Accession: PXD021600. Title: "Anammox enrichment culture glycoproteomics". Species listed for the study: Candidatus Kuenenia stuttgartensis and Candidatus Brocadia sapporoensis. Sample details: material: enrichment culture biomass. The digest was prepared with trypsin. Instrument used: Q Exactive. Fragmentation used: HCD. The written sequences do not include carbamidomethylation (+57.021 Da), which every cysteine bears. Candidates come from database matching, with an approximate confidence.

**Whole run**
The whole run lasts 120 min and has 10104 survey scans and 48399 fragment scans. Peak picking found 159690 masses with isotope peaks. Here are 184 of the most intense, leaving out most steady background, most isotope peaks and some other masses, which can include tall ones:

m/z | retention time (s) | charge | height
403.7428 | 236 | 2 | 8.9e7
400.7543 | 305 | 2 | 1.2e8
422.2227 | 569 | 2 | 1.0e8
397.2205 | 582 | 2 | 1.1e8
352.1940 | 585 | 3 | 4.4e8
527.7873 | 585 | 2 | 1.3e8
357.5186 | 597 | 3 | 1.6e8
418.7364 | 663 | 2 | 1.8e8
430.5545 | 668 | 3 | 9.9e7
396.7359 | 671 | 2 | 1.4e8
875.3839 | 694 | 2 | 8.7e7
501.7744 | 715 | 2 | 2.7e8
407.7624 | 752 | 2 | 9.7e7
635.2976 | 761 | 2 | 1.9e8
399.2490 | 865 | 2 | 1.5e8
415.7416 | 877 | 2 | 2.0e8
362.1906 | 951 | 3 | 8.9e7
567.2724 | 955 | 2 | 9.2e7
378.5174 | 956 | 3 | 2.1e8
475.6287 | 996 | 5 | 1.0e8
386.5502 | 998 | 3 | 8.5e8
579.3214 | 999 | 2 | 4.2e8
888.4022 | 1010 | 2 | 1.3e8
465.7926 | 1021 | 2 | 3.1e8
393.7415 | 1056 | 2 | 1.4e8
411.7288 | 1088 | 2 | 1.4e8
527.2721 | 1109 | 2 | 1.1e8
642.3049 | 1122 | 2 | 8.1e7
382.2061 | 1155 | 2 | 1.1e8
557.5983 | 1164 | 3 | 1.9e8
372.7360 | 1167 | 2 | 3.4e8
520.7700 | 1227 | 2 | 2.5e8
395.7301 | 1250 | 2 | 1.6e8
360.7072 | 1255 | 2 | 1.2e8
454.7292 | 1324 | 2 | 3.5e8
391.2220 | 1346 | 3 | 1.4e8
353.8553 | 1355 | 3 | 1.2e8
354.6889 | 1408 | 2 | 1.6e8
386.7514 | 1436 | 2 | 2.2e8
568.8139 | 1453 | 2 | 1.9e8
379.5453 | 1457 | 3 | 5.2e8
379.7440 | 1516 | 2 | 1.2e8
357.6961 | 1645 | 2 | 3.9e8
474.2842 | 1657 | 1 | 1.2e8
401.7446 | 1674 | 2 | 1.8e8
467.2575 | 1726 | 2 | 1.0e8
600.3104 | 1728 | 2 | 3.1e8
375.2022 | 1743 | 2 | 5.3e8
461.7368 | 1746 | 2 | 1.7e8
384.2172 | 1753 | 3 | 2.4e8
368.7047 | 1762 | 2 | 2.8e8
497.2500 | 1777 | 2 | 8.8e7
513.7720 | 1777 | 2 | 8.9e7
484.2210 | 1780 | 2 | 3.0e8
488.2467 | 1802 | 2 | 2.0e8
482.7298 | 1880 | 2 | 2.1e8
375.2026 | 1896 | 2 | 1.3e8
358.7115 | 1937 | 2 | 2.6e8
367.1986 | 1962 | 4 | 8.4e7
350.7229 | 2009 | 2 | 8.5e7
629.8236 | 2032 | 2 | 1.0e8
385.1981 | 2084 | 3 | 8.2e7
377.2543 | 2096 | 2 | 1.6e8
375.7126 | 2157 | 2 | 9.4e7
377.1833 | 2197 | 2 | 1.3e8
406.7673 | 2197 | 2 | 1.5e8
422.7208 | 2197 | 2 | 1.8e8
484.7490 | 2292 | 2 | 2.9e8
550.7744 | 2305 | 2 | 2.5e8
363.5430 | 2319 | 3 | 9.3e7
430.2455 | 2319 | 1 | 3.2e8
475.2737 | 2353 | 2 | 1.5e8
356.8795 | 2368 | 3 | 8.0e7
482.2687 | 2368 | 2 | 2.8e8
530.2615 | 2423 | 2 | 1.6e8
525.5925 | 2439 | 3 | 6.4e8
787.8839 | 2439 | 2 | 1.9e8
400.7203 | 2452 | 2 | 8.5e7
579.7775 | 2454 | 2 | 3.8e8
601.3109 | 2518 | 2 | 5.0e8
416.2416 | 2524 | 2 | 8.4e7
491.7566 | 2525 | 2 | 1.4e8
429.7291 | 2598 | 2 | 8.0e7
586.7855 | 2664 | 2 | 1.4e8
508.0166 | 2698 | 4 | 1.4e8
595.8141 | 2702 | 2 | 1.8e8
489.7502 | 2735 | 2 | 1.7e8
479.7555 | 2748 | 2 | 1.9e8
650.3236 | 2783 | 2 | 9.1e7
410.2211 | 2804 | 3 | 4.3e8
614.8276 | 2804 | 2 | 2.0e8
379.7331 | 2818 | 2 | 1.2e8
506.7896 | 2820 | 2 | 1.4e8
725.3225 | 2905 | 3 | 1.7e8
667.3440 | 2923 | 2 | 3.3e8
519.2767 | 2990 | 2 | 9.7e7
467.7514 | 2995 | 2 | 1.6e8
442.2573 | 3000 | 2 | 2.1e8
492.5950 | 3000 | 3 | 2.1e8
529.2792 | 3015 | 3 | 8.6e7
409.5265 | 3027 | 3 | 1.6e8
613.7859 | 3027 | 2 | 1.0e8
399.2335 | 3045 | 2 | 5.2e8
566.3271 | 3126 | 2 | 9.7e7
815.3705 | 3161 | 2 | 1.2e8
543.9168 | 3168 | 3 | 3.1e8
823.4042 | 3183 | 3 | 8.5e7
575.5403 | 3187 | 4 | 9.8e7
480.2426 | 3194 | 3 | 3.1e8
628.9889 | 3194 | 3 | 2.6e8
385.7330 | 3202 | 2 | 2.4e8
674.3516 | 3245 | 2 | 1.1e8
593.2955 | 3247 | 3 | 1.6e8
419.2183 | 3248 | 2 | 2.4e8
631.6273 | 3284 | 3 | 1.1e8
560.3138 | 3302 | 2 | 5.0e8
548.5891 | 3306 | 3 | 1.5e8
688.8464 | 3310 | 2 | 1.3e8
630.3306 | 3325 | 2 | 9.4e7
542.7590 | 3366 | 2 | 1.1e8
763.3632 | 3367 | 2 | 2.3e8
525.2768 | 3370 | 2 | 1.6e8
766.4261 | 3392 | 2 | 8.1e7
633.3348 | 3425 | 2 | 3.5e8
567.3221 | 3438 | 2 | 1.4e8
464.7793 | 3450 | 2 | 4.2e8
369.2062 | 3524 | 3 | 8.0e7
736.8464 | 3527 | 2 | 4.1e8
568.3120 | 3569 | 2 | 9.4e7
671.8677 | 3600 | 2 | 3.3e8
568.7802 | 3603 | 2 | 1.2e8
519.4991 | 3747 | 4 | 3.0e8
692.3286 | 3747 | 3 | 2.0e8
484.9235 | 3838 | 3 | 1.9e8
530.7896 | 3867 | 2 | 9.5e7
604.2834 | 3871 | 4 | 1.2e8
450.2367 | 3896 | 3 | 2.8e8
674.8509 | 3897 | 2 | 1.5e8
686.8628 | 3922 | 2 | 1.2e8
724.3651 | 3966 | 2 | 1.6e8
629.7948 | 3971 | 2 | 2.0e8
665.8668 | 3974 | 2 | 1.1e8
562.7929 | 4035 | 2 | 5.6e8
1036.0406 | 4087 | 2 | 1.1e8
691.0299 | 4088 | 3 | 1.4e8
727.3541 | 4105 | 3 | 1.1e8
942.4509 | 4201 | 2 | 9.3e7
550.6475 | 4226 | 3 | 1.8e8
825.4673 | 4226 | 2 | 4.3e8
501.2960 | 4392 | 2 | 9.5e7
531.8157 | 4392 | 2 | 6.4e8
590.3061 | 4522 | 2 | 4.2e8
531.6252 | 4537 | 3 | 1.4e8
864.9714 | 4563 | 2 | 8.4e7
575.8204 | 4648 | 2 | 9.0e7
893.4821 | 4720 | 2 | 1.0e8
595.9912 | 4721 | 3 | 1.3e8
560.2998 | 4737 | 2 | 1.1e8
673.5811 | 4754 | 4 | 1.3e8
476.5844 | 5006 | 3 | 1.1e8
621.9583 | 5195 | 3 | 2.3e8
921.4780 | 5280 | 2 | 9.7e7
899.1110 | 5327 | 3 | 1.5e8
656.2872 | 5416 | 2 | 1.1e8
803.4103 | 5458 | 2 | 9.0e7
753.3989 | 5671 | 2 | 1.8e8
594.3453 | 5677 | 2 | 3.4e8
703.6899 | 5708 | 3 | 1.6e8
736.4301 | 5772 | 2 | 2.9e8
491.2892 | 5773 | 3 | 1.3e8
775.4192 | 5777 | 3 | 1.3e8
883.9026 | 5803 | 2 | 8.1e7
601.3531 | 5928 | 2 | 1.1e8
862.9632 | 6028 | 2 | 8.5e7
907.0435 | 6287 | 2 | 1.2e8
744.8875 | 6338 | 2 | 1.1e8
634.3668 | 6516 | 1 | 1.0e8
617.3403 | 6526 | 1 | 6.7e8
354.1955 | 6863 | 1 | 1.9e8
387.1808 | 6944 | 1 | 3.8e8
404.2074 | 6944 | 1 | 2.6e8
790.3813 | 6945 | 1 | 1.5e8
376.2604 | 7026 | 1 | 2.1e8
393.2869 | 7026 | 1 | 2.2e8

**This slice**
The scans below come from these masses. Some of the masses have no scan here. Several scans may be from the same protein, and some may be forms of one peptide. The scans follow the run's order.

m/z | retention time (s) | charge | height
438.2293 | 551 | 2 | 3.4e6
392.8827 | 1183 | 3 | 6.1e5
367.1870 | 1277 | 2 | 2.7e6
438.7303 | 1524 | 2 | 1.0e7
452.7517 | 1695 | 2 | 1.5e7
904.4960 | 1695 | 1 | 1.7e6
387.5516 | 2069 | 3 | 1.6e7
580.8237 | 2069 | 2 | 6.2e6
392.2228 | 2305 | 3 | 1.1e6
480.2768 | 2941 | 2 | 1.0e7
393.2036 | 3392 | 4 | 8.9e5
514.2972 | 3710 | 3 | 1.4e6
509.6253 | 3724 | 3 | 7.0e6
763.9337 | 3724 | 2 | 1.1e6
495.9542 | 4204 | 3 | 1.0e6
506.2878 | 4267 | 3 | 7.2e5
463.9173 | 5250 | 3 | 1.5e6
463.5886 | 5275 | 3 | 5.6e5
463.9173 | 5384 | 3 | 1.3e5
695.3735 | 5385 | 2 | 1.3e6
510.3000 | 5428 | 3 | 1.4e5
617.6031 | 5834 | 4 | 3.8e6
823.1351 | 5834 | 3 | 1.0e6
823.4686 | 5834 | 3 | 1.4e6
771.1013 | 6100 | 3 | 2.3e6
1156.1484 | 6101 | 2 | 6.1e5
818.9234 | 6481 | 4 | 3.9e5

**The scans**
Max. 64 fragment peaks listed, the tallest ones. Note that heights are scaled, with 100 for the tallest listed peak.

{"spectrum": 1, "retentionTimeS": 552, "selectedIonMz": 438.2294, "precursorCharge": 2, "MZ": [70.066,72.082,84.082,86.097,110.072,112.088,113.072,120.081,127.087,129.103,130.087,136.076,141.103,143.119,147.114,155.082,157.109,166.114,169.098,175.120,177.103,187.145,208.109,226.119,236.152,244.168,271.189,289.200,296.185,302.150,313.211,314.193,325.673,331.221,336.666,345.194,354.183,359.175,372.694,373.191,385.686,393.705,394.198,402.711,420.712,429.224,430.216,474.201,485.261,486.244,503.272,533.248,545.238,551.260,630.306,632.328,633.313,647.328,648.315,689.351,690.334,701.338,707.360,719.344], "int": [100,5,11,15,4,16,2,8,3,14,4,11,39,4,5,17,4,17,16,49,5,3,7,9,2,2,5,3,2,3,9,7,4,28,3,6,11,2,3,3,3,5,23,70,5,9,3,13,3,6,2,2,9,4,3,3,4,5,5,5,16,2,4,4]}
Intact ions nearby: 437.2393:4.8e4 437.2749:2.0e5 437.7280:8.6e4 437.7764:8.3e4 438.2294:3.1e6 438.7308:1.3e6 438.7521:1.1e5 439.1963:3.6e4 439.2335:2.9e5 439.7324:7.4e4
What it could be:
- APGFGDRR (confident, 99%)
Identified fragments: 70.066 imm. P, 112.088 imm. R-NH3, 120.081 imm. F, 127.087 PG-CO internal, 141.103 a2, 155.082 PG internal, 157.109 y1-H2O, 169.098 b2, 175.120 y1, 208.109 b3-H2O, 226.119 b3, 302.150 PGF internal, 313.211 y2-H2O, 314.193 y2-NH3, 325.673 y5++, 331.221 y2, 345.194 a4, 354.183 y6++, 359.175 PGFG internal, 373.191 b4, 393.705 y7-H2O++, 394.198 y7-NH3++, 402.711 y7++, 429.224 p-H2O++, 474.201 PGFGD internal, 485.261 y4-H2O, 486.244 y4-NH3, 503.272 y4, 545.238 b6, 630.306 PGFGDR internal, 632.328 y5-H2O, 633.313 y5-NH3, 689.351 y6-H2O, 690.334 y6-NH3, 701.338 b7, 707.360 y6

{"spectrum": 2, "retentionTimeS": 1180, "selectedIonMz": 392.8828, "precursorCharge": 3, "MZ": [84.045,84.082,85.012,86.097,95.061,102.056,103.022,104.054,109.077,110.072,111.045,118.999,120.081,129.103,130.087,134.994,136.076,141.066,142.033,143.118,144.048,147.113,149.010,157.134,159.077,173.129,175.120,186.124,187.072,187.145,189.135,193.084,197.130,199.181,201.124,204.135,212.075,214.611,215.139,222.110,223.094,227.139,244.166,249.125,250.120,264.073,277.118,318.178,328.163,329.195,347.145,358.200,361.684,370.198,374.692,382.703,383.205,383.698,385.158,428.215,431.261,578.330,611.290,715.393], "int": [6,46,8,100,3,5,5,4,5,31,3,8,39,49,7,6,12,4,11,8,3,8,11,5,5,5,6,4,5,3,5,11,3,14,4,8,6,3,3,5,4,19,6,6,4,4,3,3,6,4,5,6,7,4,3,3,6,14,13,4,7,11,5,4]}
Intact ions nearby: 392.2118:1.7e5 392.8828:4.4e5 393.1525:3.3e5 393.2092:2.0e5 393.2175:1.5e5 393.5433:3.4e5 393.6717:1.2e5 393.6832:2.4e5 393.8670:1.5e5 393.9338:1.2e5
What it could be:
- IIADAM(+15.99)DKVGK (possible, 45%)
- LLADAM(+15.99)DKVGK (possible, 45%)
Identified fragments, assuming the first: 84.082 imm. K-NH3, 86.097 imm. L/I, 104.054 imm. M, 129.103 y1-H2O, 130.087 y1-NH3, 147.113 y1, 186.124 y2-H2O, 199.181 a2, 204.135 y2, 382.703 y7++

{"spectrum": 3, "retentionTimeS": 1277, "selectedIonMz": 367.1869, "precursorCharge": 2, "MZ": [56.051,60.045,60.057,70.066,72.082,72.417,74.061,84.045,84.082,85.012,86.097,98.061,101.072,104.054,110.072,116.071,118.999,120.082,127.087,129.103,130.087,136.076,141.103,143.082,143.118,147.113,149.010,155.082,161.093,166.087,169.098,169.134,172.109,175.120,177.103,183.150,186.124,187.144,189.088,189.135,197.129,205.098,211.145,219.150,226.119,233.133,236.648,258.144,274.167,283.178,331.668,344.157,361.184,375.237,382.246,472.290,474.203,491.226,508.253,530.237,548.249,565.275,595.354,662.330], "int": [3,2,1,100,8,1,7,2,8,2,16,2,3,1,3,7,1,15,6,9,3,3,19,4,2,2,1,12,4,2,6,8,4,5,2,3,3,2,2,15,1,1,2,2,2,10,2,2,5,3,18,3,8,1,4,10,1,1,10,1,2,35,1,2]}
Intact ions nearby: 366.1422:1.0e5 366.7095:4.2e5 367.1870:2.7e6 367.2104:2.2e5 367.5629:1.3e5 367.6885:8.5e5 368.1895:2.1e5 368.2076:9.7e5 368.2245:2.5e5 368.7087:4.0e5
Against scan 1, this peptide measures about 142.09 Da lighter. Recurring here: scan 1's b2 and b3. Shifted by that mass, divided by the ion's charge: scan 1's y2 to 189.135 (y1 here), y4 to 361.184 (y3 here), y6 to 565.275 (y5 here), y7++ to 331.668 (y6++ here).
What it could be:
- APGFGDR(+14.02) (probable, 85%)
Identified fragments: 70.066 imm. P, 120.082 imm. F, 127.087 PG-CO internal, 141.103 a2, 155.082 PG internal, 169.098 b2, 172.109 y1-NH3, 177.103 GF-CO internal, 189.135 y1, 205.098 GF internal, 226.119 b3, 331.668 y6++, 344.157 y3-NH3, 361.184 y3, 474.203 PGFGD internal, 491.226 y4-NH3, 508.253 y4, 548.249 y5-NH3, 565.275 y5, 662.330 y6

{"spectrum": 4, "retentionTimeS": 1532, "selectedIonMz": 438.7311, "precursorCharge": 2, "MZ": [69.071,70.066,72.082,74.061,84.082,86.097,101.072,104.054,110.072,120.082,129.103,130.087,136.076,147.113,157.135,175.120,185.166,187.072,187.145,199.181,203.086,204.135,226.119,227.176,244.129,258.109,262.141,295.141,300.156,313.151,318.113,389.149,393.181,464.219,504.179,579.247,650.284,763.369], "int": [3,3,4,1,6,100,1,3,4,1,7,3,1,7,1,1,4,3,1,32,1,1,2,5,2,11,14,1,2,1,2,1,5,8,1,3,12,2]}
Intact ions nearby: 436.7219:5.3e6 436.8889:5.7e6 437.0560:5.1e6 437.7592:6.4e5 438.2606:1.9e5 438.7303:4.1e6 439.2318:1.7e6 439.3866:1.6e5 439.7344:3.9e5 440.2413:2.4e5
What it could be:
- IIADAMDK (possible, 50%)
- LLADAMDK (possible, 50%)
Identified fragments, assuming the first: 84.082 imm. K-NH3, 86.097 imm. L/I, 104.054 imm. M, 129.103 y1-H2O, 130.087 y1-NH3, 147.113 y1, 187.072 AD internal, 199.181 a2, 203.086 AM internal, 227.176 b2, 244.129 y2-H2O, 258.109 ADA internal, 262.141 y2, 300.156 IAD internal, 318.113 DAM internal, 389.149 ADAM internal, 393.181 y3, 464.219 y4, 579.247 y5, 650.284 y6, 763.369 y7

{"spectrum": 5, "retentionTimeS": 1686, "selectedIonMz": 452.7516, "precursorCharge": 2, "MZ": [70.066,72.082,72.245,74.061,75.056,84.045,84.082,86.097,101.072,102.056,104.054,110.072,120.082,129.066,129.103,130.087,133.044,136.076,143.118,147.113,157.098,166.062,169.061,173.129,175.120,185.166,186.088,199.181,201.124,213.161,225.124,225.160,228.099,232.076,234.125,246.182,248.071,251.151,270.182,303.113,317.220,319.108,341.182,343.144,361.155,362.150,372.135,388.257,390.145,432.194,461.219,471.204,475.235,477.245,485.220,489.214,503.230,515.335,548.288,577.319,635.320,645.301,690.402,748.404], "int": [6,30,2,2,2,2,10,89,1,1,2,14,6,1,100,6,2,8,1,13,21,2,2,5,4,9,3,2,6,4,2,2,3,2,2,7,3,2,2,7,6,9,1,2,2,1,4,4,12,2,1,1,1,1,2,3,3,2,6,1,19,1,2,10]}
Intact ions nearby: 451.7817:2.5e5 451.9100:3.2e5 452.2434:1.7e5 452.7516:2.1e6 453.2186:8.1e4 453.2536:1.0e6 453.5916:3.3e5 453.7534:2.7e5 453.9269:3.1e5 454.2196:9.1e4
What it could be:
- GVLSCAAVK (confident, 99%)
Identified fragments: 72.082 imm. V, 84.082 imm. K-NH3, 86.097 imm. L/I, 129.103 a2, 130.087 y1-NH3, 133.044 imm. C(cam), 147.113 y1, 157.098 b2, 173.129 LS-CO internal, 185.166 VL-CO internal, 201.124 LS internal, 213.161 VL internal, 232.076 CA internal, 246.182 y2, 248.071 SC internal, 270.182 b3, 303.113 CAA internal, 317.220 y3, 319.108 SCA internal, 343.144 LSC-H2O internal, 361.155 LSC internal, 388.257 y4, 390.145 SCAA internal, 432.194 LSCA internal, 548.288 y5, 635.320 y6, 748.404 y7

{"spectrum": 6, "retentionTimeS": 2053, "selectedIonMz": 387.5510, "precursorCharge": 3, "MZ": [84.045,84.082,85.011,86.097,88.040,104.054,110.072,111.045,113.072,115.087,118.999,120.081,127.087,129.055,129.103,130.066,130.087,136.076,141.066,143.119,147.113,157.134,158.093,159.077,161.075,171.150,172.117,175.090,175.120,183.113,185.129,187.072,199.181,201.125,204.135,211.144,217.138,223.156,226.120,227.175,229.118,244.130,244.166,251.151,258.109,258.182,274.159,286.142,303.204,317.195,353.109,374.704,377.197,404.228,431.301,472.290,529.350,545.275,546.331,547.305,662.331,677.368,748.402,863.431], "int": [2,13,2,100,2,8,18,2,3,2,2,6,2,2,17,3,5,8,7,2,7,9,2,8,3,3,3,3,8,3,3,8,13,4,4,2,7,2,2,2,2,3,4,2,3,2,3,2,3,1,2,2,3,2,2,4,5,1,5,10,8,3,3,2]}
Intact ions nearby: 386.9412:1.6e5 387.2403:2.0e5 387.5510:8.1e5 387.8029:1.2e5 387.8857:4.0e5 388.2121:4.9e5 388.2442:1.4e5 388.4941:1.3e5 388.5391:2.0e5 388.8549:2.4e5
What it could be:
- IIADAMDKVGK (possible, 50%)
- LLADAMDKVGK (possible, 50%)
Identified fragments, assuming the first: 84.082 imm. K-NH3, 86.097 imm. L/I, 88.040 imm. D, 104.054 imm. M, 129.103 y1-H2O, 130.087 y1-NH3, 147.113 y1, 157.134 IA-CO internal, 159.077 AD-CO internal, 185.129 IA internal, 187.072 AD internal, 199.181 a2, 204.135 y2, 227.175 b2, 244.130 DK internal, 258.109 ADA internal, 303.204 y3, 374.704 y7++, 431.301 y4, 546.331 y5, 677.368 y6, 748.402 y7, 863.431 y8

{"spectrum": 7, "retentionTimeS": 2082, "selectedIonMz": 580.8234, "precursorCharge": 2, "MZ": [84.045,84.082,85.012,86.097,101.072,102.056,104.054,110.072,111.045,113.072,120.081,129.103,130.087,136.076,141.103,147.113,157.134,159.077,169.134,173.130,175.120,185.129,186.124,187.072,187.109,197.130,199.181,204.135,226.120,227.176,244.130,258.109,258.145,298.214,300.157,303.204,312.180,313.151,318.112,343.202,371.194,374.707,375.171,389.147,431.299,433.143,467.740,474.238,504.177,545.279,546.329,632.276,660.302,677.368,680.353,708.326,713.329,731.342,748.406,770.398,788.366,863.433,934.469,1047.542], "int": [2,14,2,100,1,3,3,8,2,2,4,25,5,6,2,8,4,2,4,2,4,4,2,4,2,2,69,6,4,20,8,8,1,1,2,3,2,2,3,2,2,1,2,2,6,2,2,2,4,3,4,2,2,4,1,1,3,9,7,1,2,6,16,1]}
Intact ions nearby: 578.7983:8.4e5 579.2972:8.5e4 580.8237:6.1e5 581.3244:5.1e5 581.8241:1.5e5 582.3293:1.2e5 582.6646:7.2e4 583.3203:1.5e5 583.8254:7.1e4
What it could be:
- IIADAMDKVGK (possible, 50%)
- LLADAMDKVGK (possible, 50%)
Identified fragments, assuming the first: 84.082 imm. K-NH3, 86.097 imm. L/I, 104.054 imm. M, 129.103 y1-H2O, 130.087 y1-NH3, 147.113 y1, 157.134 IA-CO internal, 159.077 AD-CO internal, 185.129 IA internal, 186.124 y2-H2O, 187.072 AD internal, 187.109 y2-NH3, 199.181 a2, 204.135 y2, 227.176 b2, 244.130 DK internal, 258.109 ADA internal, 298.214 b3, 300.157 IAD internal, 303.204 y3, 318.112 DAM internal, 343.202 DKV internal, 371.194 IADA internal, 374.707 y7++, 375.171 MDK internal, 431.299 y4, 433.143 DAMD internal, 467.740 y9++, 474.238 MDKV internal, 546.329 y5, 677.368 y6, 748.406 y7, 863.433 y8, 934.469 y9

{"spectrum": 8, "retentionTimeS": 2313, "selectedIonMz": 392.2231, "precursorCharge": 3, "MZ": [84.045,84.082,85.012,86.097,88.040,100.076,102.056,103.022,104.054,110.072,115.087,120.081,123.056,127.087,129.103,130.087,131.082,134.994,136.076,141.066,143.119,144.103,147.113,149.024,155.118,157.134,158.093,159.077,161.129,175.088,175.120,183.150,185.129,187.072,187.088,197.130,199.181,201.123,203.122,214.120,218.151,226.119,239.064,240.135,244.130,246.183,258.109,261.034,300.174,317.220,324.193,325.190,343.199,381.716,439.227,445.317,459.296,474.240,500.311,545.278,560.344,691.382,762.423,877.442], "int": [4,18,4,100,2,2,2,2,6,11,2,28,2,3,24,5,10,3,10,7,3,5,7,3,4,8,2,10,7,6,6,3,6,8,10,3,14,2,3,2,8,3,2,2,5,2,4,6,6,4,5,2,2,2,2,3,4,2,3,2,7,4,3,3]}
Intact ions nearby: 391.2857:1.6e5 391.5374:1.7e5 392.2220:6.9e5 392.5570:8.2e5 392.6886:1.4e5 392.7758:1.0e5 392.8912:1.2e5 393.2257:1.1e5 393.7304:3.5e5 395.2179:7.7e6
What it could be: no confident match

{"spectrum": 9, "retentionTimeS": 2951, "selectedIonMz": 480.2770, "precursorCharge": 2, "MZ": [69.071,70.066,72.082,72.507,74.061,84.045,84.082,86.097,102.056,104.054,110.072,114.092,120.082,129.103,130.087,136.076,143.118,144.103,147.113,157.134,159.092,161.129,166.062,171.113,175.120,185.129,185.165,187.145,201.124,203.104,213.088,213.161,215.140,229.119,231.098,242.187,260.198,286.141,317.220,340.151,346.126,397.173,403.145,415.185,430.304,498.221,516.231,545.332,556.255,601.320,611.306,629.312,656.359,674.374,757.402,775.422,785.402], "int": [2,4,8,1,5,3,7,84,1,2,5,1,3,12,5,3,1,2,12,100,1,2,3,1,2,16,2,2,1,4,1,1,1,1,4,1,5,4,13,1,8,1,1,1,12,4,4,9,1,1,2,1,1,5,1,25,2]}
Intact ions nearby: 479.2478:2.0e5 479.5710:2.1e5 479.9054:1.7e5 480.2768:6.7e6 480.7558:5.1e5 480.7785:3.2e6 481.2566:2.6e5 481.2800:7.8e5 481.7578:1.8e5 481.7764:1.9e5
What it could be:
- AITEDLGLK (possible, 50%)
- AITEDLGIK (possible, 50%)
Identified fragments, assuming the first: 74.061 imm. T, 84.045 imm. E-H2O, 84.082 imm. K-NH3, 86.097 imm. L/I, 102.056 imm. E, 129.103 y1-H2O, 130.087 y1-NH3, 143.118 LG-CO internal, 147.113 y1, 157.134 a2, 171.113 LG internal, 185.129 b2, 187.145 IT-CO internal, 201.124 DL-CO internal, 203.104 TE-CO internal, 213.088 TE-H2O internal, 215.140 IT internal, 229.119 DL internal, 231.098 TE internal, 242.187 y2-H2O, 260.198 y2, 286.141 DLG internal, 317.220 y3, 346.126 TED internal, 415.185 EDLG internal, 430.304 y4, 545.332 y5, 656.359 y6-H2O, 674.374 y6, 775.422 y7

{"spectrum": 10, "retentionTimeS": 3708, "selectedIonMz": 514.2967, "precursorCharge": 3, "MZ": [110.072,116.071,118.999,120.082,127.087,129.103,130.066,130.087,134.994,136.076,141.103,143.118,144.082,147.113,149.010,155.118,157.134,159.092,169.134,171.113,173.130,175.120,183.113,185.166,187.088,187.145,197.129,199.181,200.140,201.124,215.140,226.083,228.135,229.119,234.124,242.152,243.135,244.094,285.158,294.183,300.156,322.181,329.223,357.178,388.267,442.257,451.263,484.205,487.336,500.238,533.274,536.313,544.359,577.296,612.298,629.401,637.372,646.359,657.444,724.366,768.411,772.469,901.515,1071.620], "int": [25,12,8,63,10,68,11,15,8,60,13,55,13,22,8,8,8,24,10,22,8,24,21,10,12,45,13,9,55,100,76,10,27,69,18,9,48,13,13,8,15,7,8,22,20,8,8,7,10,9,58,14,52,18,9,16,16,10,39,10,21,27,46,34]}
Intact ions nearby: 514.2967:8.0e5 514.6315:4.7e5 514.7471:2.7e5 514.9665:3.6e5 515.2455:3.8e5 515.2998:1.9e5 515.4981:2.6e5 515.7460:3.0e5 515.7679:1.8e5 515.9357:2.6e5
What it could be:
- LENIGIEDLGVAK(+14.02)R (probable, 85%)
Identified fragments: 175.120 y1, 215.140 a2, 228.135 GVA internal, 243.135 b2, 285.158 NIG internal, 300.156 GIE internal, 329.223 y6++, 357.178 b3, 388.267 y3, 442.257 y8-H2O++, 451.263 y8++, 487.336 y4, 536.313 y10++, 544.359 y5, 657.444 y6, 772.469 y7, 901.515 y8, 1071.620 y10

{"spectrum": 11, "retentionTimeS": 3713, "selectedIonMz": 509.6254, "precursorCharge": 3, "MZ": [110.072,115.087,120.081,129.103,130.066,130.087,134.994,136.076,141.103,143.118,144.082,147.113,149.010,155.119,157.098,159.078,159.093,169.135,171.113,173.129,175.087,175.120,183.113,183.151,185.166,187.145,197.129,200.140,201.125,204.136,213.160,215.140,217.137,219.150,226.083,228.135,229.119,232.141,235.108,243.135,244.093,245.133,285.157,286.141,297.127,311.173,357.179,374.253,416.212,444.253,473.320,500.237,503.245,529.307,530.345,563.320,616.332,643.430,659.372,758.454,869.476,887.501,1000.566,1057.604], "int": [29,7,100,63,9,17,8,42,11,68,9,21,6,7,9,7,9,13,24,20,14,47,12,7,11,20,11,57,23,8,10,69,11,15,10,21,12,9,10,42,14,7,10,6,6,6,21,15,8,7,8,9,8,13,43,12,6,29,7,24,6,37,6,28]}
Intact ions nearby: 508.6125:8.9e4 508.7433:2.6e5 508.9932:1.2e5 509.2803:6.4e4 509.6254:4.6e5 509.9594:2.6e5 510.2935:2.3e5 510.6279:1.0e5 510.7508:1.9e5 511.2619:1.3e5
Against scan 10, this peptide measures about 14.01 Da lighter. Shared peaks include scan 10's b2, b3 and y1. Moved by the same mass: scan 10's y3 to 374.253, y4 to 473.320, y5 to 530.345, y6 to 643.430, y7 to 758.454.
What it could be:
- LENIGIEDLGVAKR (confident, 99%)
Identified fragments: 175.120 y1, 215.140 a2, 228.135 GVA internal, 243.135 b2, 285.157 NIG internal, 286.141 DLG internal, 357.179 b3, 374.253 y3, 444.253 y8++, 473.320 y4, 529.307 y10++, 530.345 y5, 643.430 y6, 758.454 y7, 887.501 y8, 1057.604 y10

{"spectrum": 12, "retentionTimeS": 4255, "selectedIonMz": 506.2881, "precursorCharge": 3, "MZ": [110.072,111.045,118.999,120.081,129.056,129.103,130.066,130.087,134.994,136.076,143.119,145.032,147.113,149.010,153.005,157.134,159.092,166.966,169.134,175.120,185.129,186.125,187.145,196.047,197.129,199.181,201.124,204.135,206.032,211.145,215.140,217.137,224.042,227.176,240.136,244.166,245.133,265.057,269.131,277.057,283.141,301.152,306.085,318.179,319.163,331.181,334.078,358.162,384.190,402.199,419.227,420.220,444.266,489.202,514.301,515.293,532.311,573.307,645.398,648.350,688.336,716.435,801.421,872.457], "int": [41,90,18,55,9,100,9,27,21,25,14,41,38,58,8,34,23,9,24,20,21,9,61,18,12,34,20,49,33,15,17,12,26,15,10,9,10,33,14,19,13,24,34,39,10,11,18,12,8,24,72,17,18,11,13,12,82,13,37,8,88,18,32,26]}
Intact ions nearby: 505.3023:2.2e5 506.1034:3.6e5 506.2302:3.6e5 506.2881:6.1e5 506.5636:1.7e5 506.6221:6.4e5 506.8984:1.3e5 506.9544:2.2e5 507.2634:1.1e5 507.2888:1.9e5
What it could be:
- KAMLEDIAILTNGK (confident, 99%)
Identified fragments: 129.103 y1-H2O, 130.087 y1-NH3, 147.113 y1, 186.125 y2-H2O, 204.135 y2, 301.152 y3-NH3, 318.179 y3, 331.181 b3, 358.162 LED internal, 402.199 y4-NH3, 419.227 y4, 444.266 b4, 489.202 MLED internal, 514.301 y5-H2O, 532.311 y5, 573.307 b5, 645.398 y6, 688.336 b6, 716.435 y7, 801.421 b7, 872.457 b8

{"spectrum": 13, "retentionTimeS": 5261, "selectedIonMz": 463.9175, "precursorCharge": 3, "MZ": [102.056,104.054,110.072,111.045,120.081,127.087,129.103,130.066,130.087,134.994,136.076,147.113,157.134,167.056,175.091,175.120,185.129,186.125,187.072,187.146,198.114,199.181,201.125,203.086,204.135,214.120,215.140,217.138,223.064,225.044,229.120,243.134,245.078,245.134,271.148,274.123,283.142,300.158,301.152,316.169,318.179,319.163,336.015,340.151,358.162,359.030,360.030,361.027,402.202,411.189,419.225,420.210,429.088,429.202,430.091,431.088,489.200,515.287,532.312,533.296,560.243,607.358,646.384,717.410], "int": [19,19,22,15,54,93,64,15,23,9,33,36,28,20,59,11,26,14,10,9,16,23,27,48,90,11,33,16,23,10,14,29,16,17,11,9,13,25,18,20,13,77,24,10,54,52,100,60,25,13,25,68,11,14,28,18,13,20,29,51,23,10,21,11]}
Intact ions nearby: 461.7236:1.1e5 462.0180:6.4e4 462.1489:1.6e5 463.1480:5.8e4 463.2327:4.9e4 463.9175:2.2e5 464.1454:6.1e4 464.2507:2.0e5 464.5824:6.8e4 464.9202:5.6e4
What it could be:
- AMLEDIAILTN(+0.98)GK (probable, 95%)
Identified fragments: 102.056 imm. E, 104.054 imm. M, 129.103 y1-H2O, 130.087 y1-NH3, 147.113 y1, 175.091 a2, 186.125 y2-H2O, 203.086 b2, 204.135 y2, 300.158 DIA internal, 301.152 y3-H2O, 316.169 b3, 319.163 y3, 340.151 LED-H2O internal, 358.162 LED internal, 402.202 y4-H2O, 420.210 y4, 429.202 EDIA internal, 489.200 MLED internal, 515.287 y5-H2O, 533.296 y5, 560.243 b5, 646.384 y6, 717.410 y7

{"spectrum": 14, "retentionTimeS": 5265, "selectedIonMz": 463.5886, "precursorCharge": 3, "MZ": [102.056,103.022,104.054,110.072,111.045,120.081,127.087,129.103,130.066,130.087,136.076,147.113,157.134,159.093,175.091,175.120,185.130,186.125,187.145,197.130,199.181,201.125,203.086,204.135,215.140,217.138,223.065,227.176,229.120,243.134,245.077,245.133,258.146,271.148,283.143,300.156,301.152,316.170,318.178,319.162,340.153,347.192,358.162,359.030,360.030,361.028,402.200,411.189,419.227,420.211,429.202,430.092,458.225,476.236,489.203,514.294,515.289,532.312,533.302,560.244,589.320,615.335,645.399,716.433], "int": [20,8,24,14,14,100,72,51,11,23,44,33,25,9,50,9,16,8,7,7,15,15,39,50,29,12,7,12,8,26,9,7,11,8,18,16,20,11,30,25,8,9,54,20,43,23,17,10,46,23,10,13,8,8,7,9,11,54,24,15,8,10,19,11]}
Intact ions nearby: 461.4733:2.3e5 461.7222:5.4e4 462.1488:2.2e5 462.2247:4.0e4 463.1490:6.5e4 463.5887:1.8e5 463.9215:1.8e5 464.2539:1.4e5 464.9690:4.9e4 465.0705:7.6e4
Against scan 13, the neutral mass is about 0.99 Da lighter. Shared peaks include scan 13's b2, b3, b5, y1 and y2. Moved by the same mass: that scan's y3 to 318.178, y4 to 419.227, y5 to 532.312, y6 to 645.399, y7 to 716.433.
What it could be:
- AMLEDIAILTNGK (confident, 99%)
Identified fragments: 102.056 imm. E, 104.054 imm. M, 129.103 y1-H2O, 130.087 y1-NH3, 147.113 y1, 175.091 a2, 186.125 y2-H2O, 203.086 b2, 204.135 y2, 258.146 y5-NH3++, 300.156 DIA internal, 301.152 y3-NH3, 316.170 b3, 318.178 y3, 340.153 LED-H2O internal, 358.162 LED internal, 402.200 y4-NH3, 419.227 y4, 429.202 EDIA internal, 489.203 MLED internal, 515.289 y5-NH3, 532.312 y5, 560.244 b5, 645.399 y6, 716.433 y7

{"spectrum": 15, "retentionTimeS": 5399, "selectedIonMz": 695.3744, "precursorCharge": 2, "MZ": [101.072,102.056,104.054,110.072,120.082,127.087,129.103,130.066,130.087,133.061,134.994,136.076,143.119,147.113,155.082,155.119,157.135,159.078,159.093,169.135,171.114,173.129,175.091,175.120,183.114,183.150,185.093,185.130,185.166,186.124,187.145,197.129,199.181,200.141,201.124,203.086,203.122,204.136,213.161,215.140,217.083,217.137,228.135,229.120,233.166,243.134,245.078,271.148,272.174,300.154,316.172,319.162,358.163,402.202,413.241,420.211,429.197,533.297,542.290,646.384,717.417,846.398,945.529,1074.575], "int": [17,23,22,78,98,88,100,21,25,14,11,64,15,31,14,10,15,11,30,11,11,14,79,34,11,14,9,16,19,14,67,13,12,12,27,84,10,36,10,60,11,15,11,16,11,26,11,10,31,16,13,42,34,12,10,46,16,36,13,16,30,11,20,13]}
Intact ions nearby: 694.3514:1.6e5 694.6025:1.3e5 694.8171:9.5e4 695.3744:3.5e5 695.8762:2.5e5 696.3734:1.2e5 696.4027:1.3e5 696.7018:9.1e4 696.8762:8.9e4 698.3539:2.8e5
Same neutral mass as scan 13, in a different charge state, but 2 min later. The peaks in common include scan 13's b3, y1, y2, y3, y4, y5, y6 and y7.
What it could be:
- AMLEDIAILTN(+0.98)GK (confident, 99%)
Identified fragments: 102.056 imm. E, 104.054 imm. M, 129.103 y1-H2O, 130.087 y1-NH3, 147.113 y1, 175.091 a2, 186.124 y2-H2O, 203.086 b2, 204.136 y2, 300.154 DIA internal, 316.172 b3, 319.162 y3, 358.163 LED internal, 402.202 y4-H2O, 413.241 DIAI internal, 420.211 y4, 429.197 EDIA internal, 533.297 y5, 646.384 y6, 717.417 y7, 945.529 y9, 1074.575 y10

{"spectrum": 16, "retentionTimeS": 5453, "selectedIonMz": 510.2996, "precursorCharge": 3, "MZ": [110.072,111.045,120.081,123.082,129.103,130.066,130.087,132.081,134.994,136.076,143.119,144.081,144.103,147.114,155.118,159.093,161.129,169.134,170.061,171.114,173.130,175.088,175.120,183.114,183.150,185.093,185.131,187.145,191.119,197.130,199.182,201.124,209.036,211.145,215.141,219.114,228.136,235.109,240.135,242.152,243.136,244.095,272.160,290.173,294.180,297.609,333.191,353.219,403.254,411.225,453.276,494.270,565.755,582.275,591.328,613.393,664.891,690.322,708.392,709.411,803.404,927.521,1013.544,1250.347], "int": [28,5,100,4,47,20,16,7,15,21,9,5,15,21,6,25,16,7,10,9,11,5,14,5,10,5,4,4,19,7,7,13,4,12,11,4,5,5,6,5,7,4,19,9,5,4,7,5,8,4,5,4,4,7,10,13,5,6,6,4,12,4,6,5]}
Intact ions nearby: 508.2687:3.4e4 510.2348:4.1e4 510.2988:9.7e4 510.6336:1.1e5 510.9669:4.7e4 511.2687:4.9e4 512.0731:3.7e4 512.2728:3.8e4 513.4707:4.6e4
What it could be:
- ISSMRDLLPLLE(+14.02)K (probable, 90%)
Identified fragments: 129.103 y1-H2O, 130.087 y1-NH3, 147.114 y1, 173.130 a2, 183.114 b2-H2O, 201.124 b2, 272.160 y2-H2O, 290.173 y2, 403.254 y3, 613.393 y5, 664.891 y11++, 690.322 b6, 708.392 y12++, 803.404 b7, 1013.544 b9

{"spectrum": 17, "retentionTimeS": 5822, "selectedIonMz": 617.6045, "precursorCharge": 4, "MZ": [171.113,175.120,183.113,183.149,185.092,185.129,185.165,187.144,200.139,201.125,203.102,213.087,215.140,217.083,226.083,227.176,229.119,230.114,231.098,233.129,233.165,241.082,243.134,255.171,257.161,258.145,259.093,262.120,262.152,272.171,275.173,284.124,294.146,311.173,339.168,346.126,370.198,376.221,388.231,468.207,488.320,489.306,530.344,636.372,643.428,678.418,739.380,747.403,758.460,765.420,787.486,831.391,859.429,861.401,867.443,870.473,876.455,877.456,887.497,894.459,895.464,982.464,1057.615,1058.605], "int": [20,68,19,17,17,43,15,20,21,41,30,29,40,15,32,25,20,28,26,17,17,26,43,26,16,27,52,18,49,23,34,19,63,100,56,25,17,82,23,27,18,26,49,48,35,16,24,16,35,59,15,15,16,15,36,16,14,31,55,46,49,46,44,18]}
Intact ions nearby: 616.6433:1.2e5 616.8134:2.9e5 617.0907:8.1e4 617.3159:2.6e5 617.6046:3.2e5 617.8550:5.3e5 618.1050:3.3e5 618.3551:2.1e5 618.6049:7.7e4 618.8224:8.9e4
Relative to scan 11, the neutral mass is about 940.53 Da heavier. The peaks in common include that scan's y1, y5, y6, y7, y8 and y10.
What it could be:
- AITEDLGLKLENIGIEDLGVAKR (probable, 90%)
Identified fragments: 175.120 y1, 185.129 b2, 257.161 y5-NH3++, 530.344 y5, 643.428 y6, 758.460 y7, 870.473 y8-NH3, 887.497 y8, 1057.615 y10

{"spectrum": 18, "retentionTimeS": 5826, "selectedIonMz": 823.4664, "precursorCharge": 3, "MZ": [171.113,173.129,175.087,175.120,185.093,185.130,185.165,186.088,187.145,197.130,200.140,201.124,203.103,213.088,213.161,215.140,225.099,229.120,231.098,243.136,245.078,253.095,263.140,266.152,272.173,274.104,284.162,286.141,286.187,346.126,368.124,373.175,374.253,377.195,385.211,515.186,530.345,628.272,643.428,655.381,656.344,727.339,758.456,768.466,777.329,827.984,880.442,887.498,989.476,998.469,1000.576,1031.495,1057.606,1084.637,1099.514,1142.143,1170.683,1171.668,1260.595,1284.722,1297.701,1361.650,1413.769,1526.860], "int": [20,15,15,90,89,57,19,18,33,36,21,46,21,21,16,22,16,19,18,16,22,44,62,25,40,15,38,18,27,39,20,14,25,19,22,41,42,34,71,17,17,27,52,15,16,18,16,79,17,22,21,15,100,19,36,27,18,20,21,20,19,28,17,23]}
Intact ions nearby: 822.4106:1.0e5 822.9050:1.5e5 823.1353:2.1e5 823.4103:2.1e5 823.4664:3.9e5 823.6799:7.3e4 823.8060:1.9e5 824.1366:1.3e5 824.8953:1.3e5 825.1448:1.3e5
What it could be:
- AITEDLGLKLENIGIEDLGVAKR with an M+1 precursor (confident, 99%)
Identified fragments: 175.120 y1, 185.130 b2, 286.141 DLG internal, 286.187 y2-NH3, 346.126 TED internal, 374.253 y3, 385.211 DLGV internal, 530.345 y5, 643.428 y6, 758.456 y7, 827.984 y15++, 887.498 y8, 1000.576 y9, 1057.606 y10, 1142.143 y21++, 1170.683 y11, 1284.722 y12, 1297.701 b12, 1413.769 y13, 1526.860 y14

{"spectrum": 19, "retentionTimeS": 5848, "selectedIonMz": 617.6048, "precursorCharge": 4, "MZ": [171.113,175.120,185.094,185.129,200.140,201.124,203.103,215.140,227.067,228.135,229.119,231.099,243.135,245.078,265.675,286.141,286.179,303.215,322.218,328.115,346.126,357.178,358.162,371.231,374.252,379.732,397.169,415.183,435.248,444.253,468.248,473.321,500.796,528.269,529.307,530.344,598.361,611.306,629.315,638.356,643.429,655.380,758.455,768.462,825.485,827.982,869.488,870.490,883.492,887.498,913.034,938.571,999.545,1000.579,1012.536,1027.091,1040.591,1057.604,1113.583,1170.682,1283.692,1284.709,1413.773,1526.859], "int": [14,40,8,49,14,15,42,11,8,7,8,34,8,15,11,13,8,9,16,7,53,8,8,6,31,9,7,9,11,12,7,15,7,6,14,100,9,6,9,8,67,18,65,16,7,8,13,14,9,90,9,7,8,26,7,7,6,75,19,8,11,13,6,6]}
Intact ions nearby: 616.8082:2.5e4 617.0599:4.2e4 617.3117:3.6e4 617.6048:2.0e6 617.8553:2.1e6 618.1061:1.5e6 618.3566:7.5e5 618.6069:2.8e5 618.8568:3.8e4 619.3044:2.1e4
Same precursor as scan 17 and at about the same time. Recurring here: scan 17's b2, y1, y5, y6, y7, y8 and y10.
What it could be:
- AITEDLGLKLENIGIEDLGVAKR (confident, 99%)
Identified fragments: 171.113 LG internal, 175.120 y1, 185.129 b2, 200.140 AK internal, 201.124 DL-CO internal, 203.103 TE-CO internal, 215.140 IT internal, 227.067 ED-H2O internal, 228.135 NI internal, 229.119 DL internal, 231.099 TE internal, 243.135 LE internal, 245.078 ED internal, 265.675 y5++, 286.141 DLG internal, 286.179 b3, 303.215 y2, 322.218 y6++, 328.115 TED-H2O internal, 346.126 TED internal, 357.178 LEN internal, 358.162 EDL internal, 371.231 KLE internal, 374.252 y3, 379.732 y7++, 415.183 EDLG internal, 435.248 y8-H2O++, 444.253 y8++, 473.321 y4, 500.796 y9++, 529.307 y10++, 530.344 y5, 643.429 y6, 758.455 y7, 827.982 y15++, 869.488 y8-H2O, 887.498 y8, 913.034 y17++, 1000.579 y9, 1027.091 y19++, 1057.604 y10, 1170.682 y11, 1413.773 y13, 1526.859 y14

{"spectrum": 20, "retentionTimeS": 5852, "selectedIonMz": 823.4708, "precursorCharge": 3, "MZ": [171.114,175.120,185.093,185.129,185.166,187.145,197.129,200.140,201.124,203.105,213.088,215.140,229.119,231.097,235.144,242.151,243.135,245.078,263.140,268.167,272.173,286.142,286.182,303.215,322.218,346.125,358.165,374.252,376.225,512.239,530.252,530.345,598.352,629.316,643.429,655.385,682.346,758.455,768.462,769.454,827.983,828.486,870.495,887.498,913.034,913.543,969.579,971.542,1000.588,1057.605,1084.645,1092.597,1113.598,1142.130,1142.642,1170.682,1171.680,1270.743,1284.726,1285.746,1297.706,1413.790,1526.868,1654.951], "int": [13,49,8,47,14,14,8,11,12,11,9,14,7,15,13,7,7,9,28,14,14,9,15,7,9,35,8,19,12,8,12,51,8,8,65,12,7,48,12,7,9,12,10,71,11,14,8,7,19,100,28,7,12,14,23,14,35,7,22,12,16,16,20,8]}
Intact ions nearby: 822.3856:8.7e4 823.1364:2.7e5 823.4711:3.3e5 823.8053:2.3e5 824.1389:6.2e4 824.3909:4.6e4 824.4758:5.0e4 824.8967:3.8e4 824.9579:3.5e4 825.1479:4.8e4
What it could be:
- AITEDLGLKLENIGIEDLGVAKR with an M+1 precursor (confident, 99%)
Identified fragments: 171.114 LG internal, 175.120 y1, 185.129 b2, 187.145 IT-CO internal, 197.129 IT-H2O internal, 200.140 AK internal, 201.124 DL-CO internal, 203.105 TE-CO internal, 213.088 TE-H2O internal, 215.140 IT internal, 229.119 DL internal, 231.097 TE internal, 243.135 LE internal, 245.078 ED internal, 268.167 b3-H2O, 286.142 DLG internal, 303.215 y2, 322.218 y6++, 346.125 TED internal, 358.165 EDL internal, 374.252 y3, 512.239 b5-H2O, 530.252 b5, 530.345 y5, 643.429 y6, 682.346 b7-H2O, 758.455 y7, 827.983 y15++, 828.486 y15++ M+1, 887.498 y8, 913.034 y17++, 913.543 y17++ M+1, 969.579 y18++, 1000.588 y9, 1057.605 y10, 1142.130 y21++, 1170.682 y11, 1171.680 y11 M+1, 1284.726 y12, 1297.706 b12, 1413.790 y13, 1526.868 y14, 1654.951 y15

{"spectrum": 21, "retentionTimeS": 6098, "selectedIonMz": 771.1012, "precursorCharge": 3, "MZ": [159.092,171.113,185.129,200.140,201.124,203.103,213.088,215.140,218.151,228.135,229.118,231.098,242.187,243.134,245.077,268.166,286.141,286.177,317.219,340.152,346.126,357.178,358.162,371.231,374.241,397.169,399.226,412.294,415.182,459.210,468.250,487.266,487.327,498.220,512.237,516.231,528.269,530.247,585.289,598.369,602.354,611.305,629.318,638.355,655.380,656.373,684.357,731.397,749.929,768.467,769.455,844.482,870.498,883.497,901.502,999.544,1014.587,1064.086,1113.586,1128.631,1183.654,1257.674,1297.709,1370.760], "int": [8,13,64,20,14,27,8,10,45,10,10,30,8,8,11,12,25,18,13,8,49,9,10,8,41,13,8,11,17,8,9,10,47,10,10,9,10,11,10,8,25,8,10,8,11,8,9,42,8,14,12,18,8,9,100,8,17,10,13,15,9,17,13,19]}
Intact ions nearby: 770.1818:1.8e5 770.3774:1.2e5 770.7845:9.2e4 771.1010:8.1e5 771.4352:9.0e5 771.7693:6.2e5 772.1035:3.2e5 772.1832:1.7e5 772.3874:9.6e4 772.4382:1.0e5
Relative to scan 17, the neutral mass is about 156.11 Da lighter. Recurring here: that scan's b2. Shifted by that mass: scan 17's y5 to 374.241 (y4 here), y6 to 487.327 (y5 here), y7 to 602.354 (y6 here), y8 to 731.397 (y7 here), y10 to 901.502 (y9 here).
What it could be:
- AITEDLGLKLENIGIEDLGVAK (confident, 99%)
Identified fragments: 171.113 LG internal, 185.129 b2, 200.140 y2-H2O, 201.124 y2-NH3, 203.103 TE-CO internal, 213.088 TE-H2O internal, 215.140 IT internal, 218.151 y2, 228.135 NI internal, 229.118 DL internal, 231.098 TE internal, 242.187 LK internal, 243.134 LE internal, 245.077 ED internal, 268.166 b3-H2O, 286.141 DLG internal, 286.177 b3, 317.219 y3, 340.152 EDL-H2O internal, 346.126 TED internal, 357.178 LEN internal, 358.162 EDL internal, 371.231 KLE internal, 374.241 y4, 399.226 DLGL internal, 412.294 LGLK internal, 415.182 EDLG internal, 459.210 ITED internal, 487.327 y5, 512.237 b5-H2O, 530.247 b5, 602.354 y6, 731.397 y7, 749.929 y14++, 844.482 y8, 883.497 y9-H2O, 901.502 y9, 1014.587 y10, 1064.086 y20++, 1128.631 y11, 1183.654 b11, 1257.674 y12, 1297.709 b12, 1370.760 y13

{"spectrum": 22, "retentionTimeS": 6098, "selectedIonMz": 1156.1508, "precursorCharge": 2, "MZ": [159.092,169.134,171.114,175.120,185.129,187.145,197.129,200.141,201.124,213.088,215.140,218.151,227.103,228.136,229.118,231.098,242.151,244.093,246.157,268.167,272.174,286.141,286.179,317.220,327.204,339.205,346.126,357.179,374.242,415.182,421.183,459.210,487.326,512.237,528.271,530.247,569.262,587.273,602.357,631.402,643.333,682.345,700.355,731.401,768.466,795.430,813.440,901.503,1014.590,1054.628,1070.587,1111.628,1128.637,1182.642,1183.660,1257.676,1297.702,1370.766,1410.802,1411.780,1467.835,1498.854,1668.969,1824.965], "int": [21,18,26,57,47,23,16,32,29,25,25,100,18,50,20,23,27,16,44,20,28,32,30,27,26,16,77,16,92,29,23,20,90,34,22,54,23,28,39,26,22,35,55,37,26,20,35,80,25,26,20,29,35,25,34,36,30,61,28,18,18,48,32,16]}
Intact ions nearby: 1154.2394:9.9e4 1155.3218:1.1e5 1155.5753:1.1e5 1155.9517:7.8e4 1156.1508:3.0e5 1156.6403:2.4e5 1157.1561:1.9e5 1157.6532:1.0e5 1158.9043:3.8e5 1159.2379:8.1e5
The same neutral mass as scan 21, at another charge and at about the same time. Recurring here: scan 21's y5, y6, y7, y9, y10, y11, y12 and y13.
What it could be:
- AITEDLGLKLENIGIEDLGVAK (confident, 99%)
Identified fragments: 171.114 LG internal, 185.129 b2, 187.145 IT-CO internal, 197.129 IT-H2O internal, 200.141 y2-H2O, 201.124 y2-NH3, 213.088 TE-H2O internal, 215.140 IT internal, 218.151 y2, 228.136 NI internal, 229.118 DL internal, 231.098 TE internal, 244.093 EN internal, 268.167 b3-H2O, 286.141 DLG internal, 286.179 b3, 317.220 y3, 346.126 TED internal, 357.179 LEN internal, 374.242 y4, 415.182 EDLG internal, 459.210 ITED internal, 487.326 y5, 512.237 b5-H2O, 530.247 b5, 602.357 y6, 643.333 b6, 682.345 b7-H2O, 700.355 b7, 731.401 y7, 795.430 b8-H2O, 813.440 b8, 901.503 y9, 1014.590 y10, 1054.628 b10, 1111.628 y21-H2O++, 1128.637 y11, 1183.660 b11, 1257.676 y12, 1297.702 b12, 1370.766 y13, 1410.802 b13, 1467.835 b14, 1498.854 y14, 1668.969 y16, 1824.965 b17

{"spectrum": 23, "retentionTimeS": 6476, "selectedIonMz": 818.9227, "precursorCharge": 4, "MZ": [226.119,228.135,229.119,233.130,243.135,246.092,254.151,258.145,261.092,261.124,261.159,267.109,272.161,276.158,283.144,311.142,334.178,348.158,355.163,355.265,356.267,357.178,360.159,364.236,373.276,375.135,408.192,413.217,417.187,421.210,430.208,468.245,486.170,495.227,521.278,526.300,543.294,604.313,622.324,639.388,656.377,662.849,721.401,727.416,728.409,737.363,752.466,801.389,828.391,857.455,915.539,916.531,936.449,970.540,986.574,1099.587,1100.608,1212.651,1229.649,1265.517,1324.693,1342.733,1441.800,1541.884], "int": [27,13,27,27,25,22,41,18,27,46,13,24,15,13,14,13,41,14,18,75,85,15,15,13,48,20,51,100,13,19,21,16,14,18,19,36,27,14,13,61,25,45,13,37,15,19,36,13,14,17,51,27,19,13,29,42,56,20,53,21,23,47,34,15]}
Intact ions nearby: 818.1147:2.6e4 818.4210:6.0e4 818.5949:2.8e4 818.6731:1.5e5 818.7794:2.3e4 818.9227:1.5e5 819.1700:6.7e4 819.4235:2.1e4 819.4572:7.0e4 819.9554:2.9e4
What it could be:
- GYLSPYFITDAQNMEVVLENAYILIHEK with an M+2 precursor (probable, 95%)
Identified fragments: 258.145 y2-H2O, 276.158 y2, 334.178 b3, 348.158 SPY internal, 357.178 LEN internal, 360.159 MEV internal, 364.236 LIH internal, 375.135 NME internal, 408.192 PYF internal, 413.217 y3, 421.210 b4, 495.227 SPYF internal, 521.278 PYFI internal, 526.300 y4, 622.324 PYFIT internal, 639.388 y5, 721.401 y12++, 752.466 y6, 828.391 b7, 915.539 y7, 986.574 y8, 1100.608 y9, 1229.649 y10, 1342.733 y11, 1441.800 y12

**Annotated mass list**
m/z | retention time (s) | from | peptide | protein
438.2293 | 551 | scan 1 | APGFGDRR | groEL
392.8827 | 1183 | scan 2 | IIADAM(+15.99)DKVGK (I or L uncertain) | groEL
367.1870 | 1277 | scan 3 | APGFGDR(+14.02) | groEL
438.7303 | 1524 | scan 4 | IIADAMDK (I or L uncertain) | groEL
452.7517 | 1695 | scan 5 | GVLSCAAVK | groEL
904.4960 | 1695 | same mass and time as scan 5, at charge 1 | GVLSCAAVK | groEL
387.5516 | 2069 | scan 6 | IIADAMDKVGK (I or L uncertain) | groEL
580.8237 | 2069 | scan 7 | IIADAMDKVGK (I or L uncertain) | groEL
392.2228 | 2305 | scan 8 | unlabelled | -
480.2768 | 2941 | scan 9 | AITEDLGLK (I or L uncertain) | groEL
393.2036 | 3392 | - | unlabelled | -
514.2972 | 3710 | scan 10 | LENIGIEDLGVAK(+14.02)R | groEL
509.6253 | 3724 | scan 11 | LENIGIEDLGVAKR | groEL
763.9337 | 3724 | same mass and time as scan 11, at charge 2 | LENIGIEDLGVAKR | groEL
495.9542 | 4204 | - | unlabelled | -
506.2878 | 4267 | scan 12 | KAMLEDIAILTNGK | groEL
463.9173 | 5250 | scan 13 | AMLEDIAILTN(+0.98)GK | groEL
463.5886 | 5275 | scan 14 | AMLEDIAILTNGK | groEL
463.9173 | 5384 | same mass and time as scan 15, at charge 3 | AMLEDIAILTN(+0.98)GK | groEL
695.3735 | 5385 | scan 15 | AMLEDIAILTN(+0.98)GK | groEL
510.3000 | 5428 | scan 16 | ISSMRDLLPLLE(+14.02)K | groEL
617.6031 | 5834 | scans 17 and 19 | AITEDLGLKLENIGIEDLGVAKR | groEL
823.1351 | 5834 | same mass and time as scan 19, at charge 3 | AITEDLGLKLENIGIEDLGVAKR | groEL
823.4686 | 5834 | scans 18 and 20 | AITEDLGLKLENIGIEDLGVAKR with an M+1 precursor | groEL
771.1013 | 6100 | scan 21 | AITEDLGLKLENIGIEDLGVAK | groEL
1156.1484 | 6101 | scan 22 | AITEDLGLKLENIGIEDLGVAK | groEL
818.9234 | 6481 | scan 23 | GYLSPYFITDAQNMEVVLENAYILIHEK with an M+2 precursor | groEL

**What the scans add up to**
- Scans 1, 2, 3, 4, 5, 6, 7, 9, 10, 11, 12, 13, 14, 15, 16, 17, 18, 19, 20, 21, 22 and 23: 13 peptides of Chaperonin GroEL (groEL, Q1PY41, Kuenenia stuttgartiensis). These scans cover residues 161-171, 198-225, 227-239 and 269-322 of its 539 residues.